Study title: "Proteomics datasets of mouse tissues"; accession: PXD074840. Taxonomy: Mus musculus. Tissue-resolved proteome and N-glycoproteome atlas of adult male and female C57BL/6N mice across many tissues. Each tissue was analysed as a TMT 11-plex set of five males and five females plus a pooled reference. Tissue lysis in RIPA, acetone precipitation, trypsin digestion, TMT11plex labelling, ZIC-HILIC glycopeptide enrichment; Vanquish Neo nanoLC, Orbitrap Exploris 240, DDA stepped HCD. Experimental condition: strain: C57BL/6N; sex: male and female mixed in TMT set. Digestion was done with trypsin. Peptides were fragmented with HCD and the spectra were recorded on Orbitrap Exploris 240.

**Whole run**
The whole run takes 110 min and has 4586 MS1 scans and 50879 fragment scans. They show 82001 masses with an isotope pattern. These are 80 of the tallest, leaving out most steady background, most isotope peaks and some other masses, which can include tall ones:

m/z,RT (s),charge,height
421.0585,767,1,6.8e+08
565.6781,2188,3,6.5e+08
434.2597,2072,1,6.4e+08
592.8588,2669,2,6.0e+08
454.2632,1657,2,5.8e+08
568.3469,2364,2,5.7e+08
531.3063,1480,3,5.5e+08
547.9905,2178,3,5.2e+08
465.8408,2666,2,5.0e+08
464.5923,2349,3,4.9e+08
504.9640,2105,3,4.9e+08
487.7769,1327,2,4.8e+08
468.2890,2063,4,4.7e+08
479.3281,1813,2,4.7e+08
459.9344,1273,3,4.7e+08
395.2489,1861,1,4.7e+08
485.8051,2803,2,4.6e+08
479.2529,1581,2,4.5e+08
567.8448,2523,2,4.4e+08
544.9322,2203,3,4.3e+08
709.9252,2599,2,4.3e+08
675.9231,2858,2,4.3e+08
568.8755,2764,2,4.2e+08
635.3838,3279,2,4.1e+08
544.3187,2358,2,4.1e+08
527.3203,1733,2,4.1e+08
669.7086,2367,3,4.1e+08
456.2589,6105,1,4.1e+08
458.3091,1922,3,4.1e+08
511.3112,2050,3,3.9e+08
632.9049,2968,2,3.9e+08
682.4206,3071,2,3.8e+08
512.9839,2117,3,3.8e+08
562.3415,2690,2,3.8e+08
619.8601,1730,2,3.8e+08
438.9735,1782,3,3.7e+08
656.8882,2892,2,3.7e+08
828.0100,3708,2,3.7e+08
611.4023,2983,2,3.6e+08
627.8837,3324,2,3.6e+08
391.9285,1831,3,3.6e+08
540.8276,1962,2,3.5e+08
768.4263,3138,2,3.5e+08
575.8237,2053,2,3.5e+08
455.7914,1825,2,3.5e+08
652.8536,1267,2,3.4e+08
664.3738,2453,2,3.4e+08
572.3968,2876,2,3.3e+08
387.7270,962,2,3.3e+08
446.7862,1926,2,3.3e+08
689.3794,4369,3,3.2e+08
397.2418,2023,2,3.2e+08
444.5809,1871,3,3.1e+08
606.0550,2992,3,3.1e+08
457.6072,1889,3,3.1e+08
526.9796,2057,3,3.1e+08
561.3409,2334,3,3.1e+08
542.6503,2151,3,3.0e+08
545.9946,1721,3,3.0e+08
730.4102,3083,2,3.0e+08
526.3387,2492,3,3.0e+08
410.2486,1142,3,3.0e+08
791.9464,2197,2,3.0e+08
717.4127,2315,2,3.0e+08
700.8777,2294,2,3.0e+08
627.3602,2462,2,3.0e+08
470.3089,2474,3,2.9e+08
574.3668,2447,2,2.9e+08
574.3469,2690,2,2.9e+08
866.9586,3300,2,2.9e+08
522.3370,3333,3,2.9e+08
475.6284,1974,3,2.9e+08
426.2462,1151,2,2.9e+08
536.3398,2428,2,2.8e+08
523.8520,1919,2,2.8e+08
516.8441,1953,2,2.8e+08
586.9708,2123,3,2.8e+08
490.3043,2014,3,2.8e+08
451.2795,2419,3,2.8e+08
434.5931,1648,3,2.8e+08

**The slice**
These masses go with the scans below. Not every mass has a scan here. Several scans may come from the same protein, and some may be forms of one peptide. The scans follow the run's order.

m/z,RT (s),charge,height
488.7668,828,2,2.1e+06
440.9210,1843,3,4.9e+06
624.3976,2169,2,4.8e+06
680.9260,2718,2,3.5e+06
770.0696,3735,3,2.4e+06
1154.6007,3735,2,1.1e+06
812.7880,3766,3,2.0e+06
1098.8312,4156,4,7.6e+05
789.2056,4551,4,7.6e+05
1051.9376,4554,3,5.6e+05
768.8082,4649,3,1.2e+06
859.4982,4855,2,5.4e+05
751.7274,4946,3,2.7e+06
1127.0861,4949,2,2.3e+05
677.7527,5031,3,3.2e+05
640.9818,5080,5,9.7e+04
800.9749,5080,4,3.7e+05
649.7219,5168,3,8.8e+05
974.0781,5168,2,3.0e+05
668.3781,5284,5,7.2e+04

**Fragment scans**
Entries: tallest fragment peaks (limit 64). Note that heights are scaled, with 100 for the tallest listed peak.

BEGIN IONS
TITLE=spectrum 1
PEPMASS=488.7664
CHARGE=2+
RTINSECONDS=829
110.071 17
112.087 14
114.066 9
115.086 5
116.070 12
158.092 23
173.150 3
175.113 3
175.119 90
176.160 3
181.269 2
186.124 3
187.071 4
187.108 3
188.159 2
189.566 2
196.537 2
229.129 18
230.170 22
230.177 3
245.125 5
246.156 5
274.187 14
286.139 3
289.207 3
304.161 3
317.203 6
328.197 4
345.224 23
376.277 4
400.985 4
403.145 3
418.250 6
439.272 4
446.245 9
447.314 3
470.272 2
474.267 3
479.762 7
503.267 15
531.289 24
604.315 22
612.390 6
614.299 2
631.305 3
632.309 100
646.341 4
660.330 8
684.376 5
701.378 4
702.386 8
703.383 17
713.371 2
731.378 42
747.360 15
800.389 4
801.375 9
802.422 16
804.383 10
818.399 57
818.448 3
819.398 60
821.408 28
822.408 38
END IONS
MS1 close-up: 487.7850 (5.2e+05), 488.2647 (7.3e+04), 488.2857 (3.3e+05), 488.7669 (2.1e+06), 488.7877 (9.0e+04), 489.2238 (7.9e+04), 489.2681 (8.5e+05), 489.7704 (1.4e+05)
Best hit: [TMT6plex]-SEGEVAR
Reliability: high, 99%
Alternatives: none close
Source protein: Rab GDP dissociation inhibitor alpha (Gdi1, P50396)
Ions assigned: 175.12 = y1, 246.16 = y2, 345.22 = y3, 474.27 = y4, 531.29 = y5, 660.33 = y6, 317.20 = b1, 446.25 = b2, 503.27 = b3, 632.31 = b4, 731.38 = b5, 802.42 = b6, 158.09 = y1-NH3, 229.13 = y2-NH3, 328.20 = y3-NH3, 614.30 = b4-H2O, 713.37 = b5-H2O, 289.21 = a1, 418.25 = a2, 604.32 = a4, 703.38 = a5, 479.76 = parent-H2O++, 187.07 = int EG, 286.14 = int GEV, 112.09 = imm R-NH3, 230.17 = whole tag

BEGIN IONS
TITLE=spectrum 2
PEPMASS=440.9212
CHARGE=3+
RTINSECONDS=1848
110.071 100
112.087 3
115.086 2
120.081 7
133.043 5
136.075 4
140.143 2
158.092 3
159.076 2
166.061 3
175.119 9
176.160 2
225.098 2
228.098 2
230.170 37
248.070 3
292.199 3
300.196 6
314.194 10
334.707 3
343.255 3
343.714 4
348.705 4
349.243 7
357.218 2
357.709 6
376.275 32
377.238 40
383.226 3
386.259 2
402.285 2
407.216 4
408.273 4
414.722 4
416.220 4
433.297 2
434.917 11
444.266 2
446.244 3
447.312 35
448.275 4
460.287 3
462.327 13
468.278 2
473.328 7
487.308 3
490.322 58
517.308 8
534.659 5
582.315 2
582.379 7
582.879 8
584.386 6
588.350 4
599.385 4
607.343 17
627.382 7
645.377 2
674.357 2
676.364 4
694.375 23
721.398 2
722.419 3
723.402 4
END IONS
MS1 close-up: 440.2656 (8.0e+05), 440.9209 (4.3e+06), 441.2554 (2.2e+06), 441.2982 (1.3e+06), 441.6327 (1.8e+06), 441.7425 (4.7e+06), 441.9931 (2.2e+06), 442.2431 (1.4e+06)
Best hit: [TMT6plex]-FIHSC[Carbamidomethyl]AK[TMT6plex]
Reliability: high, 99%
Alternatives: none close
Source protein: Glucosamine 6-phosphate N-acetyltransferase (Gnpnat1, Q9JK38)
Ions assigned: 376.28 = y1, 447.31 = y2, 607.34 = y3, 694.38 = y4, 416.22 = y5++, 377.24 = b1, 490.32 = b2, 627.38 = b3, 314.19 = b3++, 357.71 = b4++, 676.36 = y4-H2O, 407.22 = y5-H2O++, 348.71 = b4-H2O++, 349.24 = a1, 462.33 = a2, 599.39 = a3, 434.92 = parent-H2O+++, 225.10 = int HS, 248.07 = int SC[Carbamidomethyl], 110.07 = imm H, 120.08 = imm F, 133.04 = imm C(cam), 230.17 = whole tag

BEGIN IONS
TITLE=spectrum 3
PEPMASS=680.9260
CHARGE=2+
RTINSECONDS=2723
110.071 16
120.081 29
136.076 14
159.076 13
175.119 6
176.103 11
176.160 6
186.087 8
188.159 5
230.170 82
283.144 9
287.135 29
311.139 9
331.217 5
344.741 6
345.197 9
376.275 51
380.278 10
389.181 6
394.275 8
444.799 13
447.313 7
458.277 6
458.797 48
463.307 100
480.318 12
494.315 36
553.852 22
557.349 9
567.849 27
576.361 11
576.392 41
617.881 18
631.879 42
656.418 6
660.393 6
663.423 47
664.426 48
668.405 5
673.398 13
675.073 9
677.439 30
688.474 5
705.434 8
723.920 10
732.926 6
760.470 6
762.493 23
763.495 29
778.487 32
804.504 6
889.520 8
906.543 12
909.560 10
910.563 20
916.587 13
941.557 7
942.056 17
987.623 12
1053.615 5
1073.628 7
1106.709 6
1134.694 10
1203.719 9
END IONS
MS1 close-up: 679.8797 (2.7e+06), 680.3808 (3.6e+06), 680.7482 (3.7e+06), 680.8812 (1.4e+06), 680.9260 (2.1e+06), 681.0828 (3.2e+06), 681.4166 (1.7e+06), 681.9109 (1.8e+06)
Best hit: [TMT6plex]-DIVVTEVK[TMT6plex]
Reliability: fairly high, 85%
Alternatives: none of these (very low, 15%)
Source protein: Molybdenum cofactor biosynthesis protein 1 (Mocs1, Q5RKZ7)
Ions assigned: 376.28 = y1, 705.43 = y4, 804.50 = y5, 345.20 = b1, 458.28 = b2, 557.35 = b3, 656.42 = b4, 230.17 = whole tag
Probable second peptide in the scan: [TMT6plex]-TK[TMT6plex]VEAFQTTISK[TMT6plex], charge 3, m/z 680.75; its peaks: 463.31 = y2, 576.39 = y3, 677.44 = y4, 688.47 = b2, 778.49 = y5, 906.54 = y6, 916.59 = b4, 987.62 = b5, 1053.62 = y7, 1134.69 = b6

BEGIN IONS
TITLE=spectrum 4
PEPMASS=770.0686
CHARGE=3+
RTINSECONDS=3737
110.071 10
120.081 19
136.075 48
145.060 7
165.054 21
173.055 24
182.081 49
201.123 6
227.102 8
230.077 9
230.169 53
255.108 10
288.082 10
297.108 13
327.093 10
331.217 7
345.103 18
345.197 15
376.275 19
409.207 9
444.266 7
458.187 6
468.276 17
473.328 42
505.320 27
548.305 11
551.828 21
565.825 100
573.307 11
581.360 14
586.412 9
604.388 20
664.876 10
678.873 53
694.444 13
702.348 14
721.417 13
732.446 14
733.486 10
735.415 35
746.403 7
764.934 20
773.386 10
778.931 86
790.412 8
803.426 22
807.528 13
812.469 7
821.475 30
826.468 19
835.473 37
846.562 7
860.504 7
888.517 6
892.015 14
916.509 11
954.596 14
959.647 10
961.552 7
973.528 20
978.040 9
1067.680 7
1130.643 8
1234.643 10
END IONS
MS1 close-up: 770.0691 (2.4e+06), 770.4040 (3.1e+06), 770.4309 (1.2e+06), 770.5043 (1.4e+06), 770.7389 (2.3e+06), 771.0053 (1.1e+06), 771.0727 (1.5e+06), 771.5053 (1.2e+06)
Best hit: [TMT6plex]-DVEEAK[TMT6plex]PELSLLGDGDY
Reliability: high, 99%
Alternatives: none close
Source protein: Isoamyl acetate-hydrolyzing esterase 1 homolog (Iah1, Q9DB29)
Ions assigned: 182.08 = y1, 297.11 = y2, 345.20 = b1, 444.27 = b2, 573.31 = b3, 702.35 = b4, 773.39 = b5, 1130.64 = b6, 565.83 = b6++, 678.87 = b8++, 735.42 = b9++, 778.93 = b10++, 835.47 = b11++, 892.02 = b12++, 978.04 = b14++, 826.47 = b11-H2O++, 145.06 = int GD-CO, 173.06 = int GD, 201.12 = int LS, 227.10 = int PE, 230.08 = int GDG, 288.08 = int DGD, 345.10 = int GDGD, 136.08 = imm Y, 230.17 = whole tag

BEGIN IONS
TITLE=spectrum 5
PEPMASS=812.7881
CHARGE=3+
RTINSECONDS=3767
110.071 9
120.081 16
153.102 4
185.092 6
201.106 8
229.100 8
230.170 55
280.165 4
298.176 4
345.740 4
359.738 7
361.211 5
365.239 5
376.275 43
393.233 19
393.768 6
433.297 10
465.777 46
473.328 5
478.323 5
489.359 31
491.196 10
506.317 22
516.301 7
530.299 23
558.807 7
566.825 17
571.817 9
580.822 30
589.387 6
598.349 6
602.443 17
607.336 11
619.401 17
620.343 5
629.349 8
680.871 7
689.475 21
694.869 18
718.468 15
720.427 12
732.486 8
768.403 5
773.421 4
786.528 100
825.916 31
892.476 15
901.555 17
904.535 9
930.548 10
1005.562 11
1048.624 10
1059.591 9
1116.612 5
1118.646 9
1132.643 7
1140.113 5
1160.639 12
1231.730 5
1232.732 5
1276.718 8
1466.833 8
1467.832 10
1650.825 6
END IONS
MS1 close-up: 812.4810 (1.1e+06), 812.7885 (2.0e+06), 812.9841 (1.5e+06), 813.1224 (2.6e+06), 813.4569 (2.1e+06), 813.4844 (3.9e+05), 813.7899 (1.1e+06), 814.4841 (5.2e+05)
Best hit: [TMT6plex]-MK[TMT6plex]PDETPMFDPSLLK[TMT6plex]
Reliability: high, 99%
Alternatives: none close
Source protein: Glucosamine 6-phosphate N-acetyltransferase (Gnpnat1, Q9JK38)
Ions assigned: 376.28 = y1, 489.36 = y2, 602.44 = y3, 689.48 = y4, 786.53 = y5, 393.77 = y5++, 901.56 = y6, 1048.62 = y7, 1276.72 = y9, 361.21 = b1, 718.47 = b2, 359.74 = b2++, 930.55 = b4, 465.78 = b4++, 1059.59 = b5, 530.30 = b5++, 1160.64 = b6, 580.82 = b6++, 629.35 = b7++, 694.87 = b8++, 768.40 = b9++, 1650.83 = b10, 825.92 = b10++, 516.30 = y7-NH3++, 680.87 = y10-NH3++, 571.82 = b6-H2O++, 620.34 = b7-H2O++, 1132.64 = a6, 185.09 = int PS, 201.11 = int PM-CO, 229.10 = int PM, 280.17 = int PSL-H2O, 298.18 = int PSL, 491.20 = int PMFD, 120.08 = imm F, 230.17 = whole tag
Probable second peptide in the scan: [TMT6plex]-YIIIGDMGVGK[TMT6plex], charge 2, m/z 812.48; its peaks: 433.30 = y2, 506.32 = b2, 589.39 = y4, 619.40 = b3, 720.43 = y5, 732.49 = b4, 892.48 = y7, 904.54 = b6, 1005.56 = y8, 1118.65 = y9, 1231.73 = y10

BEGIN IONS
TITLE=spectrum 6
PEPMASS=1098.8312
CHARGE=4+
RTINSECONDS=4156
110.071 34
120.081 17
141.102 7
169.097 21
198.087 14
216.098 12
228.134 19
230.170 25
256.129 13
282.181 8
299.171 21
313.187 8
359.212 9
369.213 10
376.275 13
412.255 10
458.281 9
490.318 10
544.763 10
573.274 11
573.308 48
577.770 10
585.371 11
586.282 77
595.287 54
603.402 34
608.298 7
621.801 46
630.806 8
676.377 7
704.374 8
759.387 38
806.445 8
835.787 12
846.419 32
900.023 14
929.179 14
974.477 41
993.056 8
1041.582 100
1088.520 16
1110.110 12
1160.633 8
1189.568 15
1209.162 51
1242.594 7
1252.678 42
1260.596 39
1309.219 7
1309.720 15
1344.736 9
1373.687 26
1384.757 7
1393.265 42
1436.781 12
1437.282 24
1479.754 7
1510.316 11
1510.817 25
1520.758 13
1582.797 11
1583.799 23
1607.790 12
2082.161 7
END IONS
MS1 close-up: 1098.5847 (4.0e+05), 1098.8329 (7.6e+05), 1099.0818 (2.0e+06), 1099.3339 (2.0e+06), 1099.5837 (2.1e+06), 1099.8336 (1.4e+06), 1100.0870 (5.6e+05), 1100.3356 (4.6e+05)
Best hit: [TMT6plex]-EVDWSQNTAIFSPAISPTHPGEGLVLRPLC[Carbamidomethyl]TADLNK[TMT6plex]
Reliability: high, 99%
Alternatives: none close
Source protein: Glucosamine 6-phosphate N-acetyltransferase (Gnpnat1, Q9JK38)
Ions assigned: 376.28 = y1, 490.32 = y2, 603.40 = y3, 900.02 = y14++, 993.06 = y16++, 2082.16 = y17, 1041.58 = y17++, 1110.11 = y18++, 1160.63 = y19++, 1209.16 = y20++, 806.45 = y20+++, 1252.68 = y21++, 1309.22 = y22++, 1344.74 = y23++, 1393.27 = y24++, 929.18 = y24+++, 1436.78 = y25++, 1510.32 = y26++, 359.21 = b1, 458.28 = b2, 573.31 = b3, 759.39 = b4, 846.42 = b5, 974.48 = b6, 1088.52 = b7, 1189.57 = b8, 1260.60 = b9, 1373.69 = b10, 1520.76 = b11, 1607.79 = b12, 1384.76 = y24-NH3++, 1242.59 = b9-H2O, 1479.75 = b26-H2O++, 141.10 = int PA-CO, 169.10 = int PA, 198.09 = int SQ-H2O, 216.10 = int SQ, 228.13 = int LN, 256.13 = int SPA, 282.18 = int PAI, 369.21 = int SPAI, 110.07 = imm H, 120.08 = imm F, 230.17 = whole tag, 1309.72 = y22++ isotope, 1437.28 = y25++ isotope, 1510.82 = y26++ isotope

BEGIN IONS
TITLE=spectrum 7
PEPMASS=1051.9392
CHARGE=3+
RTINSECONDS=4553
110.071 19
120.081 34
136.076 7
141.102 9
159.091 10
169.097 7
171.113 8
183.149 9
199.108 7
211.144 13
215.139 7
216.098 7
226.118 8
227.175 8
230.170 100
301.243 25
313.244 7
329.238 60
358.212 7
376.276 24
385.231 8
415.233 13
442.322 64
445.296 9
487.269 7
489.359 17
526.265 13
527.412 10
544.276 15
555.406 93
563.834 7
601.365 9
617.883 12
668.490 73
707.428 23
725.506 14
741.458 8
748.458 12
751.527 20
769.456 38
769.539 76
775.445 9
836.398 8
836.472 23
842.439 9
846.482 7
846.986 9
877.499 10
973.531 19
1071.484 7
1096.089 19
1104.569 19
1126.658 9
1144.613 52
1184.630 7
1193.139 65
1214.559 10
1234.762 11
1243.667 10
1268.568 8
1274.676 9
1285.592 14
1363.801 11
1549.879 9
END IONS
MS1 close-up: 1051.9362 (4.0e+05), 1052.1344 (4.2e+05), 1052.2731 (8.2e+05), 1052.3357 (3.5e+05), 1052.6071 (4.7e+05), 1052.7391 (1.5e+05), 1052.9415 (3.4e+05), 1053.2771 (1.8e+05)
Best hit: [TMT6plex]-VILITPPPLC[Carbamidomethyl]EAAWEK[TMT6plex]EC[Carbamidomethyl]VLK[TMT6plex]
Reliability: high, 99%
Alternatives: none close
Source protein: Isoamyl acetate-hydrolyzing esterase 1 homolog (Iah1, Q9DB29)
Ions assigned: 376.28 = y1, 489.36 = y2, 748.46 = y4, 877.50 = y5, 1234.76 = y6, 617.88 = y6++, 1363.80 = y7, 1549.88 = y8, 775.45 = y8++, 846.48 = y10++, 1096.09 = y14++, 1144.61 = y15++, 1193.14 = y16++, 1243.67 = y17++, 329.24 = b1, 442.32 = b2, 555.41 = b3, 668.49 = b4, 769.54 = b5, 1184.63 = y16-NH3++, 751.53 = b5-H2O, 301.24 = a1, 527.41 = a3, 171.11 = int TP-CO, 183.15 = int PL-CO, 199.11 = int TP, 211.14 = int PL, 215.14 = int IT, 227.18 = int IL, 159.09 = imm W, 230.17 = whole tag, 846.99 = y10++ isotope

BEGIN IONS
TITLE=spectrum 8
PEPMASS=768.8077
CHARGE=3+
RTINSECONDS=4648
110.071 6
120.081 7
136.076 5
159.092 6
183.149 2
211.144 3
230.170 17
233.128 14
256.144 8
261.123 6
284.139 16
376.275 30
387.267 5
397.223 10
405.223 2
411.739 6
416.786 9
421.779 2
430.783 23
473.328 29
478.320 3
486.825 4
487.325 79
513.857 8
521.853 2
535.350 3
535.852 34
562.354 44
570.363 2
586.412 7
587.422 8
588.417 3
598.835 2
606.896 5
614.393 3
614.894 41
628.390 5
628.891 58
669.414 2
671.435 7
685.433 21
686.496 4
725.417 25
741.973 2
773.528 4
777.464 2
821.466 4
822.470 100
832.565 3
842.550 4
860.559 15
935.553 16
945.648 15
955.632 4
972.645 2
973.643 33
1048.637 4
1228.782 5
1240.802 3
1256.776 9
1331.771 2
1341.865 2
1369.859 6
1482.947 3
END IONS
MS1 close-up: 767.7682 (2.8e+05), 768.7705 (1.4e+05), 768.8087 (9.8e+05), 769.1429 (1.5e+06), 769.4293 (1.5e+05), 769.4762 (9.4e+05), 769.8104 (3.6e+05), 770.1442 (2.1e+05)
Best hit: [TMT6plex]-K[TMT6plex]VSSLPWLLPYWK[TMT6plex]
Reliability: high, 99%
Alternatives: none close
Source protein: Isoamyl acetate-hydrolyzing esterase 1 homolog (Iah1, Q9DB29)
Ions assigned: 376.28 = y1, 562.35 = y2, 725.42 = y3, 822.47 = y4, 411.74 = y4++, 935.55 = y5, 1048.64 = y6, 1331.77 = y8, 587.42 = b1, 686.50 = b2, 773.53 = b3, 387.27 = b3++, 860.56 = b4, 430.78 = b4++, 973.64 = b5, 487.33 = b5++, 535.85 = b6++, 1256.78 = b7, 628.89 = b7++, 1369.86 = b8, 685.43 = b8++, 1482.95 = b9, 741.97 = b9++, 842.55 = b4-H2O, 421.78 = b4-H2O++, 955.63 = b5-H2O, 478.32 = b5-H2O++, 832.57 = a4, 945.65 = a5, 1228.78 = a7, 1341.87 = a8, 183.15 = int LP-CO, 211.14 = int LP, 233.13 = int PY-CO, 256.14 = int PW-CO, 261.12 = int PY, 284.14 = int PW, 397.22 = int LPW, 136.08 = imm Y, 159.09 = imm W, 230.17 = whole tag

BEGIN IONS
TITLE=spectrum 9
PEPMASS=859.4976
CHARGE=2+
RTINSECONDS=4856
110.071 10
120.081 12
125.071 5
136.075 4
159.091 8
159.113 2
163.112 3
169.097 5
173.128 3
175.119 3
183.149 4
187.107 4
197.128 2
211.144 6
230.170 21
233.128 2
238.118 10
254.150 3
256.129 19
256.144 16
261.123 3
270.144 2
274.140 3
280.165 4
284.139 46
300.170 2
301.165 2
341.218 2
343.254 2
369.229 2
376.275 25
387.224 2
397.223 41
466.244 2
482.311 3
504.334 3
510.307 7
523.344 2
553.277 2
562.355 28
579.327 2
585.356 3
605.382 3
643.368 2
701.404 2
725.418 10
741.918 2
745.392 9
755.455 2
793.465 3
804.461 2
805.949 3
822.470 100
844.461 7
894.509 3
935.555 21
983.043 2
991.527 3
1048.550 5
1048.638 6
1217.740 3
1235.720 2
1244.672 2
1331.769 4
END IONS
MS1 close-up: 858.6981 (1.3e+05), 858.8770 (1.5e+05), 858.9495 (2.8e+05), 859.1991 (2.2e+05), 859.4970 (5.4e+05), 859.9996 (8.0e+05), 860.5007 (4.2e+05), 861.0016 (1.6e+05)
Compared with scan 8, the neutral mass is about 586.42 Da lighter. Recurring here: scan 8's y1, y2, y3, y4, y5, y6 and y8. Shifted by that mass: scan 8's b3 to 187.11 (b2 here), b4 to 274.14 (b3 here), b5 to 387.22 (b4 here).
Best hit: VSSLPWLLPYWK[TMT6plex]
Reliability: high, 99%
Alternatives: none close
Source protein: Isoamyl acetate-hydrolyzing esterase 1 homolog (Iah1, Q9DB29)
Ions assigned: 376.28 = y1, 562.36 = y2, 725.42 = y3, 822.47 = y4, 935.56 = y5, 1048.64 = y6, 1331.77 = y8, 187.11 = b2, 274.14 = b3, 387.22 = b4, 804.46 = y4-H2O, 169.10 = b2-H2O, 256.13 = b3-H2O, 159.11 = a2, 183.15 = int LP-CO, 211.14 = int LP, 233.13 = int PY-CO, 256.14 = int PW-CO, 261.12 = int PY, 284.14 = int PW, 300.17 = int WL, 397.22 = int LPW, 510.31 = int LPWL, 136.08 = imm Y, 159.09 = imm W, 230.17 = whole tag

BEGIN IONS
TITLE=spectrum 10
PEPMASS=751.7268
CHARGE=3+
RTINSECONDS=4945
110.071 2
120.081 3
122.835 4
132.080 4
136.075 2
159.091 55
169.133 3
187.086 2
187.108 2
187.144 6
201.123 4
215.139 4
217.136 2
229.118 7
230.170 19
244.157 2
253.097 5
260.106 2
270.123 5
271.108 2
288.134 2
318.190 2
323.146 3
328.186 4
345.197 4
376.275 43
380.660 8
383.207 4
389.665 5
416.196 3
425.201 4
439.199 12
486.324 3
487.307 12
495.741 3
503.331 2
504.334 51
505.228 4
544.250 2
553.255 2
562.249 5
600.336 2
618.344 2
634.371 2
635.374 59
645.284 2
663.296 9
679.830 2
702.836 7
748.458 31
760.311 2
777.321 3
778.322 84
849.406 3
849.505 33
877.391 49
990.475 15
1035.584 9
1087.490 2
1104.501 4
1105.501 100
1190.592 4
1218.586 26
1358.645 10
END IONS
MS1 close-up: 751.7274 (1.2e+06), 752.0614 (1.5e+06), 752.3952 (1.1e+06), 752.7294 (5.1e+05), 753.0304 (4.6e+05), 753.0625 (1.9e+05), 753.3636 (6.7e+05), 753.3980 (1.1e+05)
Best hit: [TMT6plex]-DC[Carbamidomethyl]GTDVLDLWTLMQK[TMT6plex]
Reliability: high, 99%
Alternatives: none close
Source protein: Isoamyl acetate-hydrolyzing esterase 1 homolog (Iah1, Q9DB29)
Ions assigned: 376.28 = y1, 504.33 = y2, 635.37 = y3, 318.19 = y3++, 748.46 = y4, 849.51 = y5, 1035.58 = y6, 345.20 = b1, 505.23 = b2, 562.25 = b3, 663.30 = b4, 778.32 = b5, 877.39 = b6, 990.48 = b7, 1105.50 = b8, 1218.59 = b9, 486.32 = y2-H2O, 487.31 = y2-NH3, 244.16 = y2-NH3++, 618.34 = y3-NH3, 645.28 = b4-H2O, 760.31 = b5-H2O, 1087.49 = b8-H2O, 1190.59 = a9, 187.14 = int TL-CO, 201.12 = int LD-CO, 215.14 = int TL, 229.12 = int LD, 260.11 = int MQ, 270.12 = int WT-H2O, 288.13 = int WT, 328.19 = int DVL, 159.09 = imm W, 230.17 = whole tag

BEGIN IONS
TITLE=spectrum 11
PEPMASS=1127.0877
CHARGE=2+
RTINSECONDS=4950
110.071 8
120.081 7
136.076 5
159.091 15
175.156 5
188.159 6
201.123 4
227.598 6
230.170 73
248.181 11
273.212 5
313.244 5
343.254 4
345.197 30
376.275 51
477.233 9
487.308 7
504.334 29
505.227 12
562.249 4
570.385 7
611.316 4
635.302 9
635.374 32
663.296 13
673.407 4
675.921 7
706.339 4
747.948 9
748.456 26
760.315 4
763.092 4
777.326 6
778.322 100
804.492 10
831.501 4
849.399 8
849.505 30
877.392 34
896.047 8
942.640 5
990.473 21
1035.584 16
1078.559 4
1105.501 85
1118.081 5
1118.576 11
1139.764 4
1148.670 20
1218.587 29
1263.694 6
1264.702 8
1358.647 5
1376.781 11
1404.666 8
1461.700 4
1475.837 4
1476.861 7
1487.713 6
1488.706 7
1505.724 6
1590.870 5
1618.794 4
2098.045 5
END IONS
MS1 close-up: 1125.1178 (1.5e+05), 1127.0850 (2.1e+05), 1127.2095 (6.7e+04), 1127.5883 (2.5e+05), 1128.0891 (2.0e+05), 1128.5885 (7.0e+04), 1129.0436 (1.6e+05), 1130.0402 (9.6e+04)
Same neutral mass as scan 10, in a different charge state and at about the same time. Shared peaks include scan 10's b8, b9, y1, y2, y3, y4, y5 and y6.
Best hit: [TMT6plex]-DC[Carbamidomethyl]GTDVLDLWTLMQK[TMT6plex]
Reliability: high, 99%
Alternatives: none close
Source protein: Isoamyl acetate-hydrolyzing esterase 1 homolog (Iah1, Q9DB29)
Ions assigned: 376.28 = y1, 504.33 = y2, 635.37 = y3, 748.46 = y4, 849.51 = y5, 1035.58 = y6, 1148.67 = y7, 1263.69 = y8, 1376.78 = y9, 1475.84 = y10, 1590.87 = y11, 345.20 = b1, 505.23 = b2, 562.25 = b3, 663.30 = b4, 778.32 = b5, 877.39 = b6, 990.47 = b7, 1105.50 = b8, 1218.59 = b9, 1404.67 = b10, 1505.72 = b11, 1618.79 = b12, 487.31 = y2-NH3, 831.50 = y5-H2O, 760.32 = b5-H2O, 1487.71 = b11-H2O, 477.23 = a2, 635.30 = a4, 849.40 = a6, 1118.08 = parent-H2O++, 1118.58 = parent-NH3++, 159.09 = imm W, 230.17 = whole tag, 1264.70 = y8 isotope, 1488.71 = b11-H2O isotope

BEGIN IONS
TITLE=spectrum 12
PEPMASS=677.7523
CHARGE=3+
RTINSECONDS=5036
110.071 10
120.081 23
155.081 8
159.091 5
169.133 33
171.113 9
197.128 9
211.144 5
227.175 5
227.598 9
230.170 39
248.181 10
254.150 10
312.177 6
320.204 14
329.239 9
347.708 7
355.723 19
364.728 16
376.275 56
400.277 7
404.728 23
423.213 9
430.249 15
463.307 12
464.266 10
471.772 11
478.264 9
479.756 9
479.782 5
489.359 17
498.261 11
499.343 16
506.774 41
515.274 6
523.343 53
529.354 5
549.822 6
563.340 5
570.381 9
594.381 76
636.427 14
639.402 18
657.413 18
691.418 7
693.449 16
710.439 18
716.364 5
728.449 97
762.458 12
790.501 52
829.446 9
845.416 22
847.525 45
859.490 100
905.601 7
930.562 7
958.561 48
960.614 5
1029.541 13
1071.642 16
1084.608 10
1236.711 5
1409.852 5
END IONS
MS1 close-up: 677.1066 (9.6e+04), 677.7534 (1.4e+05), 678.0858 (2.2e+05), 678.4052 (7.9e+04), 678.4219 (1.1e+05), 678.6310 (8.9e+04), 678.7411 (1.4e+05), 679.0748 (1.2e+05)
Best hit: [TMT6plex]-VAVASAMVLLGPVAFK[TMT6plex]
Reliability: high, 99%
Alternatives: none close
Source protein: Molybdenum cofactor biosynthesis protein 1 (Mocs1, Q5RKZ7)
Ions assigned: 376.28 = y1, 523.34 = y2, 594.38 = y3, 693.45 = y4, 790.50 = y5, 847.53 = y6, 960.61 = y7, 329.24 = b1, 400.28 = b2, 499.34 = b3, 570.38 = b4, 657.41 = b5, 728.45 = b6, 859.49 = b7, 958.56 = b8, 1071.64 = b9, 639.40 = b5-H2O, 710.44 = b6-H2O, 930.56 = a8, 155.08 = int GP, 169.13 = int PV-CO, 171.11 = int AV, 197.13 = int PV, 227.18 = int LL, 254.15 = int GPV, 120.08 = imm F, 230.17 = whole tag

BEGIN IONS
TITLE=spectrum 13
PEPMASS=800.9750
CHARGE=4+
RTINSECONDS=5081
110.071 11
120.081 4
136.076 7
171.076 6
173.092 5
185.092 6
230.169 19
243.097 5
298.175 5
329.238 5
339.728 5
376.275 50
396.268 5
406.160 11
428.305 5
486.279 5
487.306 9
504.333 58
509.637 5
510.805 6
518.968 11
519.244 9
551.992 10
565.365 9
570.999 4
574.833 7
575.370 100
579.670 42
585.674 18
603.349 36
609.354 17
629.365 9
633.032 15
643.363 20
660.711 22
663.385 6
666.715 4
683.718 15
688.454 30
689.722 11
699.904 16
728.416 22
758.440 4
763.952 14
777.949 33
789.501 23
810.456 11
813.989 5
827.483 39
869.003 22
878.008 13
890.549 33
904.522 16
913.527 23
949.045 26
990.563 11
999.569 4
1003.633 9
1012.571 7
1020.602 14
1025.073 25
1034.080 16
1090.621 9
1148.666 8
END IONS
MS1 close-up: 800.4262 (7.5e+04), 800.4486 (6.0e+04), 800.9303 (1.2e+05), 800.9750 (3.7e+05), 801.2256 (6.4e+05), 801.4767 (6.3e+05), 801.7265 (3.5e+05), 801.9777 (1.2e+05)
Best hit: [TMT6plex]-VVHLLNDQHLGVVTAATSLITTLAQK[TMT6plex]
Reliability: high, 99%
Alternatives: none close
Source protein: AP-2 complex subunit alpha-2 (Ap2a2, P17427)
Ions assigned: 376.28 = y1, 504.33 = y2, 575.37 = y3, 688.45 = y4, 789.50 = y5, 890.55 = y6, 1003.63 = y7, 329.24 = b1, 428.31 = b2, 565.37 = b3, 339.73 = b4++, 396.27 = b5++, 1020.60 = b7, 510.81 = b7++, 1148.67 = b8, 574.83 = b8++, 643.36 = b9++, 699.90 = b10++, 728.42 = b11++, 777.95 = b12++, 518.97 = b12+++, 827.48 = b13++, 551.99 = b13+++, 878.01 = b14++, 585.67 = b14+++, 913.53 = b15++, 609.35 = b15+++, 949.05 = b16++, 633.03 = b16+++, 999.57 = b17++, 666.72 = b17+++, 487.31 = y2-NH3, 869.00 = b14-H2O++, 904.52 = b15-H2O++, 990.56 = b17-H2O++, 1034.08 = b18-H2O++, 1090.62 = b19-H2O++, 173.09 = int TA, 110.07 = imm H, 230.17 = whole tag

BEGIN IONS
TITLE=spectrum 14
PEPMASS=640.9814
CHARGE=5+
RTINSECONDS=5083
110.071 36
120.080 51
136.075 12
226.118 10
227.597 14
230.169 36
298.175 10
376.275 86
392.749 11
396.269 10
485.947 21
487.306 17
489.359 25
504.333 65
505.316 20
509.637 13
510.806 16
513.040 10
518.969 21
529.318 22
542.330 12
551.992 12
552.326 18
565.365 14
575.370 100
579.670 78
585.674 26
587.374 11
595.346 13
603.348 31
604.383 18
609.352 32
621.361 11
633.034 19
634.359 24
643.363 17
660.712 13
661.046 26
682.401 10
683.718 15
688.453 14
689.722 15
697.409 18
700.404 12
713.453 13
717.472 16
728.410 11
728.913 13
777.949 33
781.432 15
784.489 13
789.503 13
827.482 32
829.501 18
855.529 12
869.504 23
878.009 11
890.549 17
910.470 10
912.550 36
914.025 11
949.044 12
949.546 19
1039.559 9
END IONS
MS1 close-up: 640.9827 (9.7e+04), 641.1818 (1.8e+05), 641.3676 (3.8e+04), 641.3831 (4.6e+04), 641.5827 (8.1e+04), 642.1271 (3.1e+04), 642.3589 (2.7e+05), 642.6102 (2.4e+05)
The same neutral mass as scan 13, at another charge and at about the same time. The peaks in common include that scan's b16++, b16+++, y1, y2, y3, y4, y5 and y6.
Best hit: [TMT6plex]-VVHLLNDQHLGVVTAATSLITTLAQK[TMT6plex]
Reliability: high, 99%
Alternatives: none close
Source protein: AP-2 complex subunit alpha-2 (Ap2a2, P17427)
Ions assigned: 376.28 = y1, 504.33 = y2, 575.37 = y3, 688.45 = y4, 789.50 = y5, 890.55 = y6, 565.37 = b3, 396.27 = b5++, 510.81 = b7++, 643.36 = b9++, 728.41 = b11++, 485.95 = b11+++, 777.95 = b12++, 518.97 = b12+++, 827.48 = b13++, 551.99 = b13+++, 878.01 = b14++, 585.67 = b14+++, 609.35 = b15+++, 949.04 = b16++, 633.03 = b16+++, 487.31 = y2-NH3, 634.36 = b9-H2O++, 110.07 = imm H, 230.17 = whole tag, 552.33 = b13+++ isotope, 728.91 = b11++ isotope, 949.55 = b16++ isotope

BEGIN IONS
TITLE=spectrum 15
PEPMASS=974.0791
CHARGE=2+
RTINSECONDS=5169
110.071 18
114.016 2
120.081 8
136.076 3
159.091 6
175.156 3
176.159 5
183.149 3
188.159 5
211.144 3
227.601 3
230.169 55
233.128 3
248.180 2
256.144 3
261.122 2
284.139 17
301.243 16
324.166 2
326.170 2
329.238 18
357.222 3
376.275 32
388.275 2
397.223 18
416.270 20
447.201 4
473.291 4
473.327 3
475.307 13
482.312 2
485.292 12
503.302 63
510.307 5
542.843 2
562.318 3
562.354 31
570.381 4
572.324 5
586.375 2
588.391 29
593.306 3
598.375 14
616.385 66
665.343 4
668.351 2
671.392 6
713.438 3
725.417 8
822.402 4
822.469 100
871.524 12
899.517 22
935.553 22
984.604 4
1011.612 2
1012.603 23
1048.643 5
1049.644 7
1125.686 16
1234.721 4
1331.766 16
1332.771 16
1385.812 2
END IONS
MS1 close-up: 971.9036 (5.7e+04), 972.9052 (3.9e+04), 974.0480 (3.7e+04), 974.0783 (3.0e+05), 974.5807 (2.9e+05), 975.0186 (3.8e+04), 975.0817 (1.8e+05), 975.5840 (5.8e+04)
Relative to scan 9, this peptide measures about 229.16 Da heavier. Recurring here: scan 9's y1, y2, y3, y4, y5, y6 and y8. Shifted by that mass: scan 9's b2 to 416.27, b3 to 503.30, b4 to 616.39.
Best hit: [TMT6plex]-VSSLPWLLPYWK[TMT6plex]
Reliability: high, 99%
Alternatives: none close
Source protein: Isoamyl acetate-hydrolyzing esterase 1 homolog (Iah1, Q9DB29)
Ions assigned: 376.28 = y1, 562.35 = y2, 725.42 = y3, 822.47 = y4, 935.55 = y5, 1048.64 = y6, 1234.72 = y7, 1331.77 = y8, 329.24 = b1, 416.27 = b2, 503.30 = b3, 616.39 = b4, 713.44 = b5, 899.52 = b6, 1012.60 = b7, 1125.69 = b8, 1385.81 = b10, 485.29 = b3-H2O, 598.38 = b4-H2O, 301.24 = a1, 388.28 = a2, 475.31 = a3, 588.39 = a4, 871.52 = a6, 984.60 = a7, 183.15 = int LP-CO, 211.14 = int LP, 233.13 = int PY-CO, 256.14 = int PW-CO, 261.12 = int PY, 284.14 = int PW, 397.22 = int LPW, 447.20 = int PYW, 510.31 = int LPWL, 136.08 = imm Y, 159.09 = imm W, 230.17 = whole tag, 1332.77 = y8 isotope

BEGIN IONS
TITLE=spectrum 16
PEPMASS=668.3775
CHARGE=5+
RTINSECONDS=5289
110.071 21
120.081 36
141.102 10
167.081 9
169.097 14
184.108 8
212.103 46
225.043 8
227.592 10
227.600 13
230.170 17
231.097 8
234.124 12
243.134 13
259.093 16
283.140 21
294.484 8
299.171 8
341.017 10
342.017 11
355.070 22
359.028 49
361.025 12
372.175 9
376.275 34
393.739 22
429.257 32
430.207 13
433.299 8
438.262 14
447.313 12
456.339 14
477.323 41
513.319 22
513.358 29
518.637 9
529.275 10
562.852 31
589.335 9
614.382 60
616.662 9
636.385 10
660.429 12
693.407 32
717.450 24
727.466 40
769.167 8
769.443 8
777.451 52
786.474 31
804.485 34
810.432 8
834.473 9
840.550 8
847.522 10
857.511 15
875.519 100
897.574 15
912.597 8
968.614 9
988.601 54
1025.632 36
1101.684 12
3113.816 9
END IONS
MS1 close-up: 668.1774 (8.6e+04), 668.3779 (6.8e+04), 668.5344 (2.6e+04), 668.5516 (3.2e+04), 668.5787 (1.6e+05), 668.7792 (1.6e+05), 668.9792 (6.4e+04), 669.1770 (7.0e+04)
Best hit: [TMT6plex]-IIGFGSALLEEVDPNPANFVGAGIIHTK[TMT6plex]
Reliability: high, 99%
Alternatives: none close
Source protein: AP-2 complex subunit alpha-2 (Ap2a2, P17427)
Ions assigned: 376.28 = y1, 477.32 = y2, 614.38 = y3, 727.47 = y4, 840.55 = y5, 897.57 = y6, 968.61 = y7, 1025.63 = y8, 513.32 = y8++, 562.85 = y9++, 636.39 = y10++, 693.41 = y11++, 777.45 = y13++, 518.64 = y13+++, 834.47 = y14++, 456.34 = b2, 513.36 = b3, 660.43 = b4, 717.45 = b5, 804.49 = b6, 875.52 = b7, 988.60 = b8, 1101.68 = b9, 786.47 = b6-H2O, 857.51 = b7-H2O, 847.52 = a7, 141.10 = int PA-CO, 169.10 = int PA, 184.11 = int PN-CO, 212.10 = int PN, 231.10 = int EE-CO, 243.13 = int LE, 259.09 = int EE, 283.14 = int NPA, 299.17 = int GAGI, 372.18 = int LEE, 430.21 = int PANF, 529.28 = int PANFV, 110.07 = imm H, 120.08 = imm F, 230.17 = whole tag

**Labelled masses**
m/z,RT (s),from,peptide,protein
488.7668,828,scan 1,[TMT6plex]-SEGEVAR,Gdi1
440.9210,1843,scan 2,[TMT6plex]-FIHSC[Carbamidomethyl]AK[TMT6plex],Gnpnat1
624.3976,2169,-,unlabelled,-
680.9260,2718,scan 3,[TMT6plex]-DIVVTEVK[TMT6plex],Mocs1
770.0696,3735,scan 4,[TMT6plex]-DVEEAK[TMT6plex]PELSLLGDGDY,Iah1
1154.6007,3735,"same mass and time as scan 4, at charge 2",[TMT6plex]-DVEEAK[TMT6plex]PELSLLGDGDY,Iah1
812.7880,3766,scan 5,[TMT6plex]-MK[TMT6plex]PDETPMFDPSLLK[TMT6plex],Gnpnat1
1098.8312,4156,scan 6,[TMT6plex]-EVDWSQNTAIFSPAISPTHPGEGLVLRPLC[Carbamidomethyl]TADLNK[TMT6plex],Gnpnat1
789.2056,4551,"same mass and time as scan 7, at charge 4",[TMT6plex]-VILITPPPLC[Carbamidomethyl]EAAWEK[TMT6plex]EC[Carbamidomethyl]VLK[TMT6plex],Iah1
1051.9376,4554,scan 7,[TMT6plex]-VILITPPPLC[Carbamidomethyl]EAAWEK[TMT6plex]EC[Carbamidomethyl]VLK[TMT6plex],Iah1
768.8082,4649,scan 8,[TMT6plex]-K[TMT6plex]VSSLPWLLPYWK[TMT6plex],Iah1
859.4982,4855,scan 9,VSSLPWLLPYWK[TMT6plex],Iah1
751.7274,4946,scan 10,[TMT6plex]-DC[Carbamidomethyl]GTDVLDLWTLMQK[TMT6plex],Iah1
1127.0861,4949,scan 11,[TMT6plex]-DC[Carbamidomethyl]GTDVLDLWTLMQK[TMT6plex],Iah1
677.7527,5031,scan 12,[TMT6plex]-VAVASAMVLLGPVAFK[TMT6plex],Mocs1
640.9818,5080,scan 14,[TMT6plex]-VVHLLNDQHLGVVTAATSLITTLAQK[TMT6plex],Ap2a2
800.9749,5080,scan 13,[TMT6plex]-VVHLLNDQHLGVVTAATSLITTLAQK[TMT6plex],Ap2a2
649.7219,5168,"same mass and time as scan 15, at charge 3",[TMT6plex]-VSSLPWLLPYWK[TMT6plex],Iah1
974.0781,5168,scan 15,[TMT6plex]-VSSLPWLLPYWK[TMT6plex],Iah1
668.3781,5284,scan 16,[TMT6plex]-IIGFGSALLEEVDPNPANFVGAGIIHTK[TMT6plex],Ap2a2

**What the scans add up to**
- Scans 2, 5 and 6: 3 peptides of Glucosamine 6-phosphate N-acetyltransferase (Gnpnat1, Q9JK38). These scans cover residues 1-51 and 109-115 of its 184 residues.
- Scans 3 and 12: 2 peptides of Molybdenum cofactor biosynthesis protein 1 (Mocs1, Q5RKZ7). These scans cover residues 505-520 and 614-621 of its 636 residues.
- Scans 4, 7, 8, 9, 10, 11 and 15: 5 peptides of Isoamyl acetate-hydrolyzing esterase 1 homolog (Iah1, Q9DB29). These scans cover residues 128-148, 172-186 and 220-249 of its 249 residues.
- Scans 13, 14 and 16: 2 peptides of AP-2 complex subunit alpha-2 (Ap2a2, P17427). These scans cover residues 192-217 and 869-896 of its 938 residues.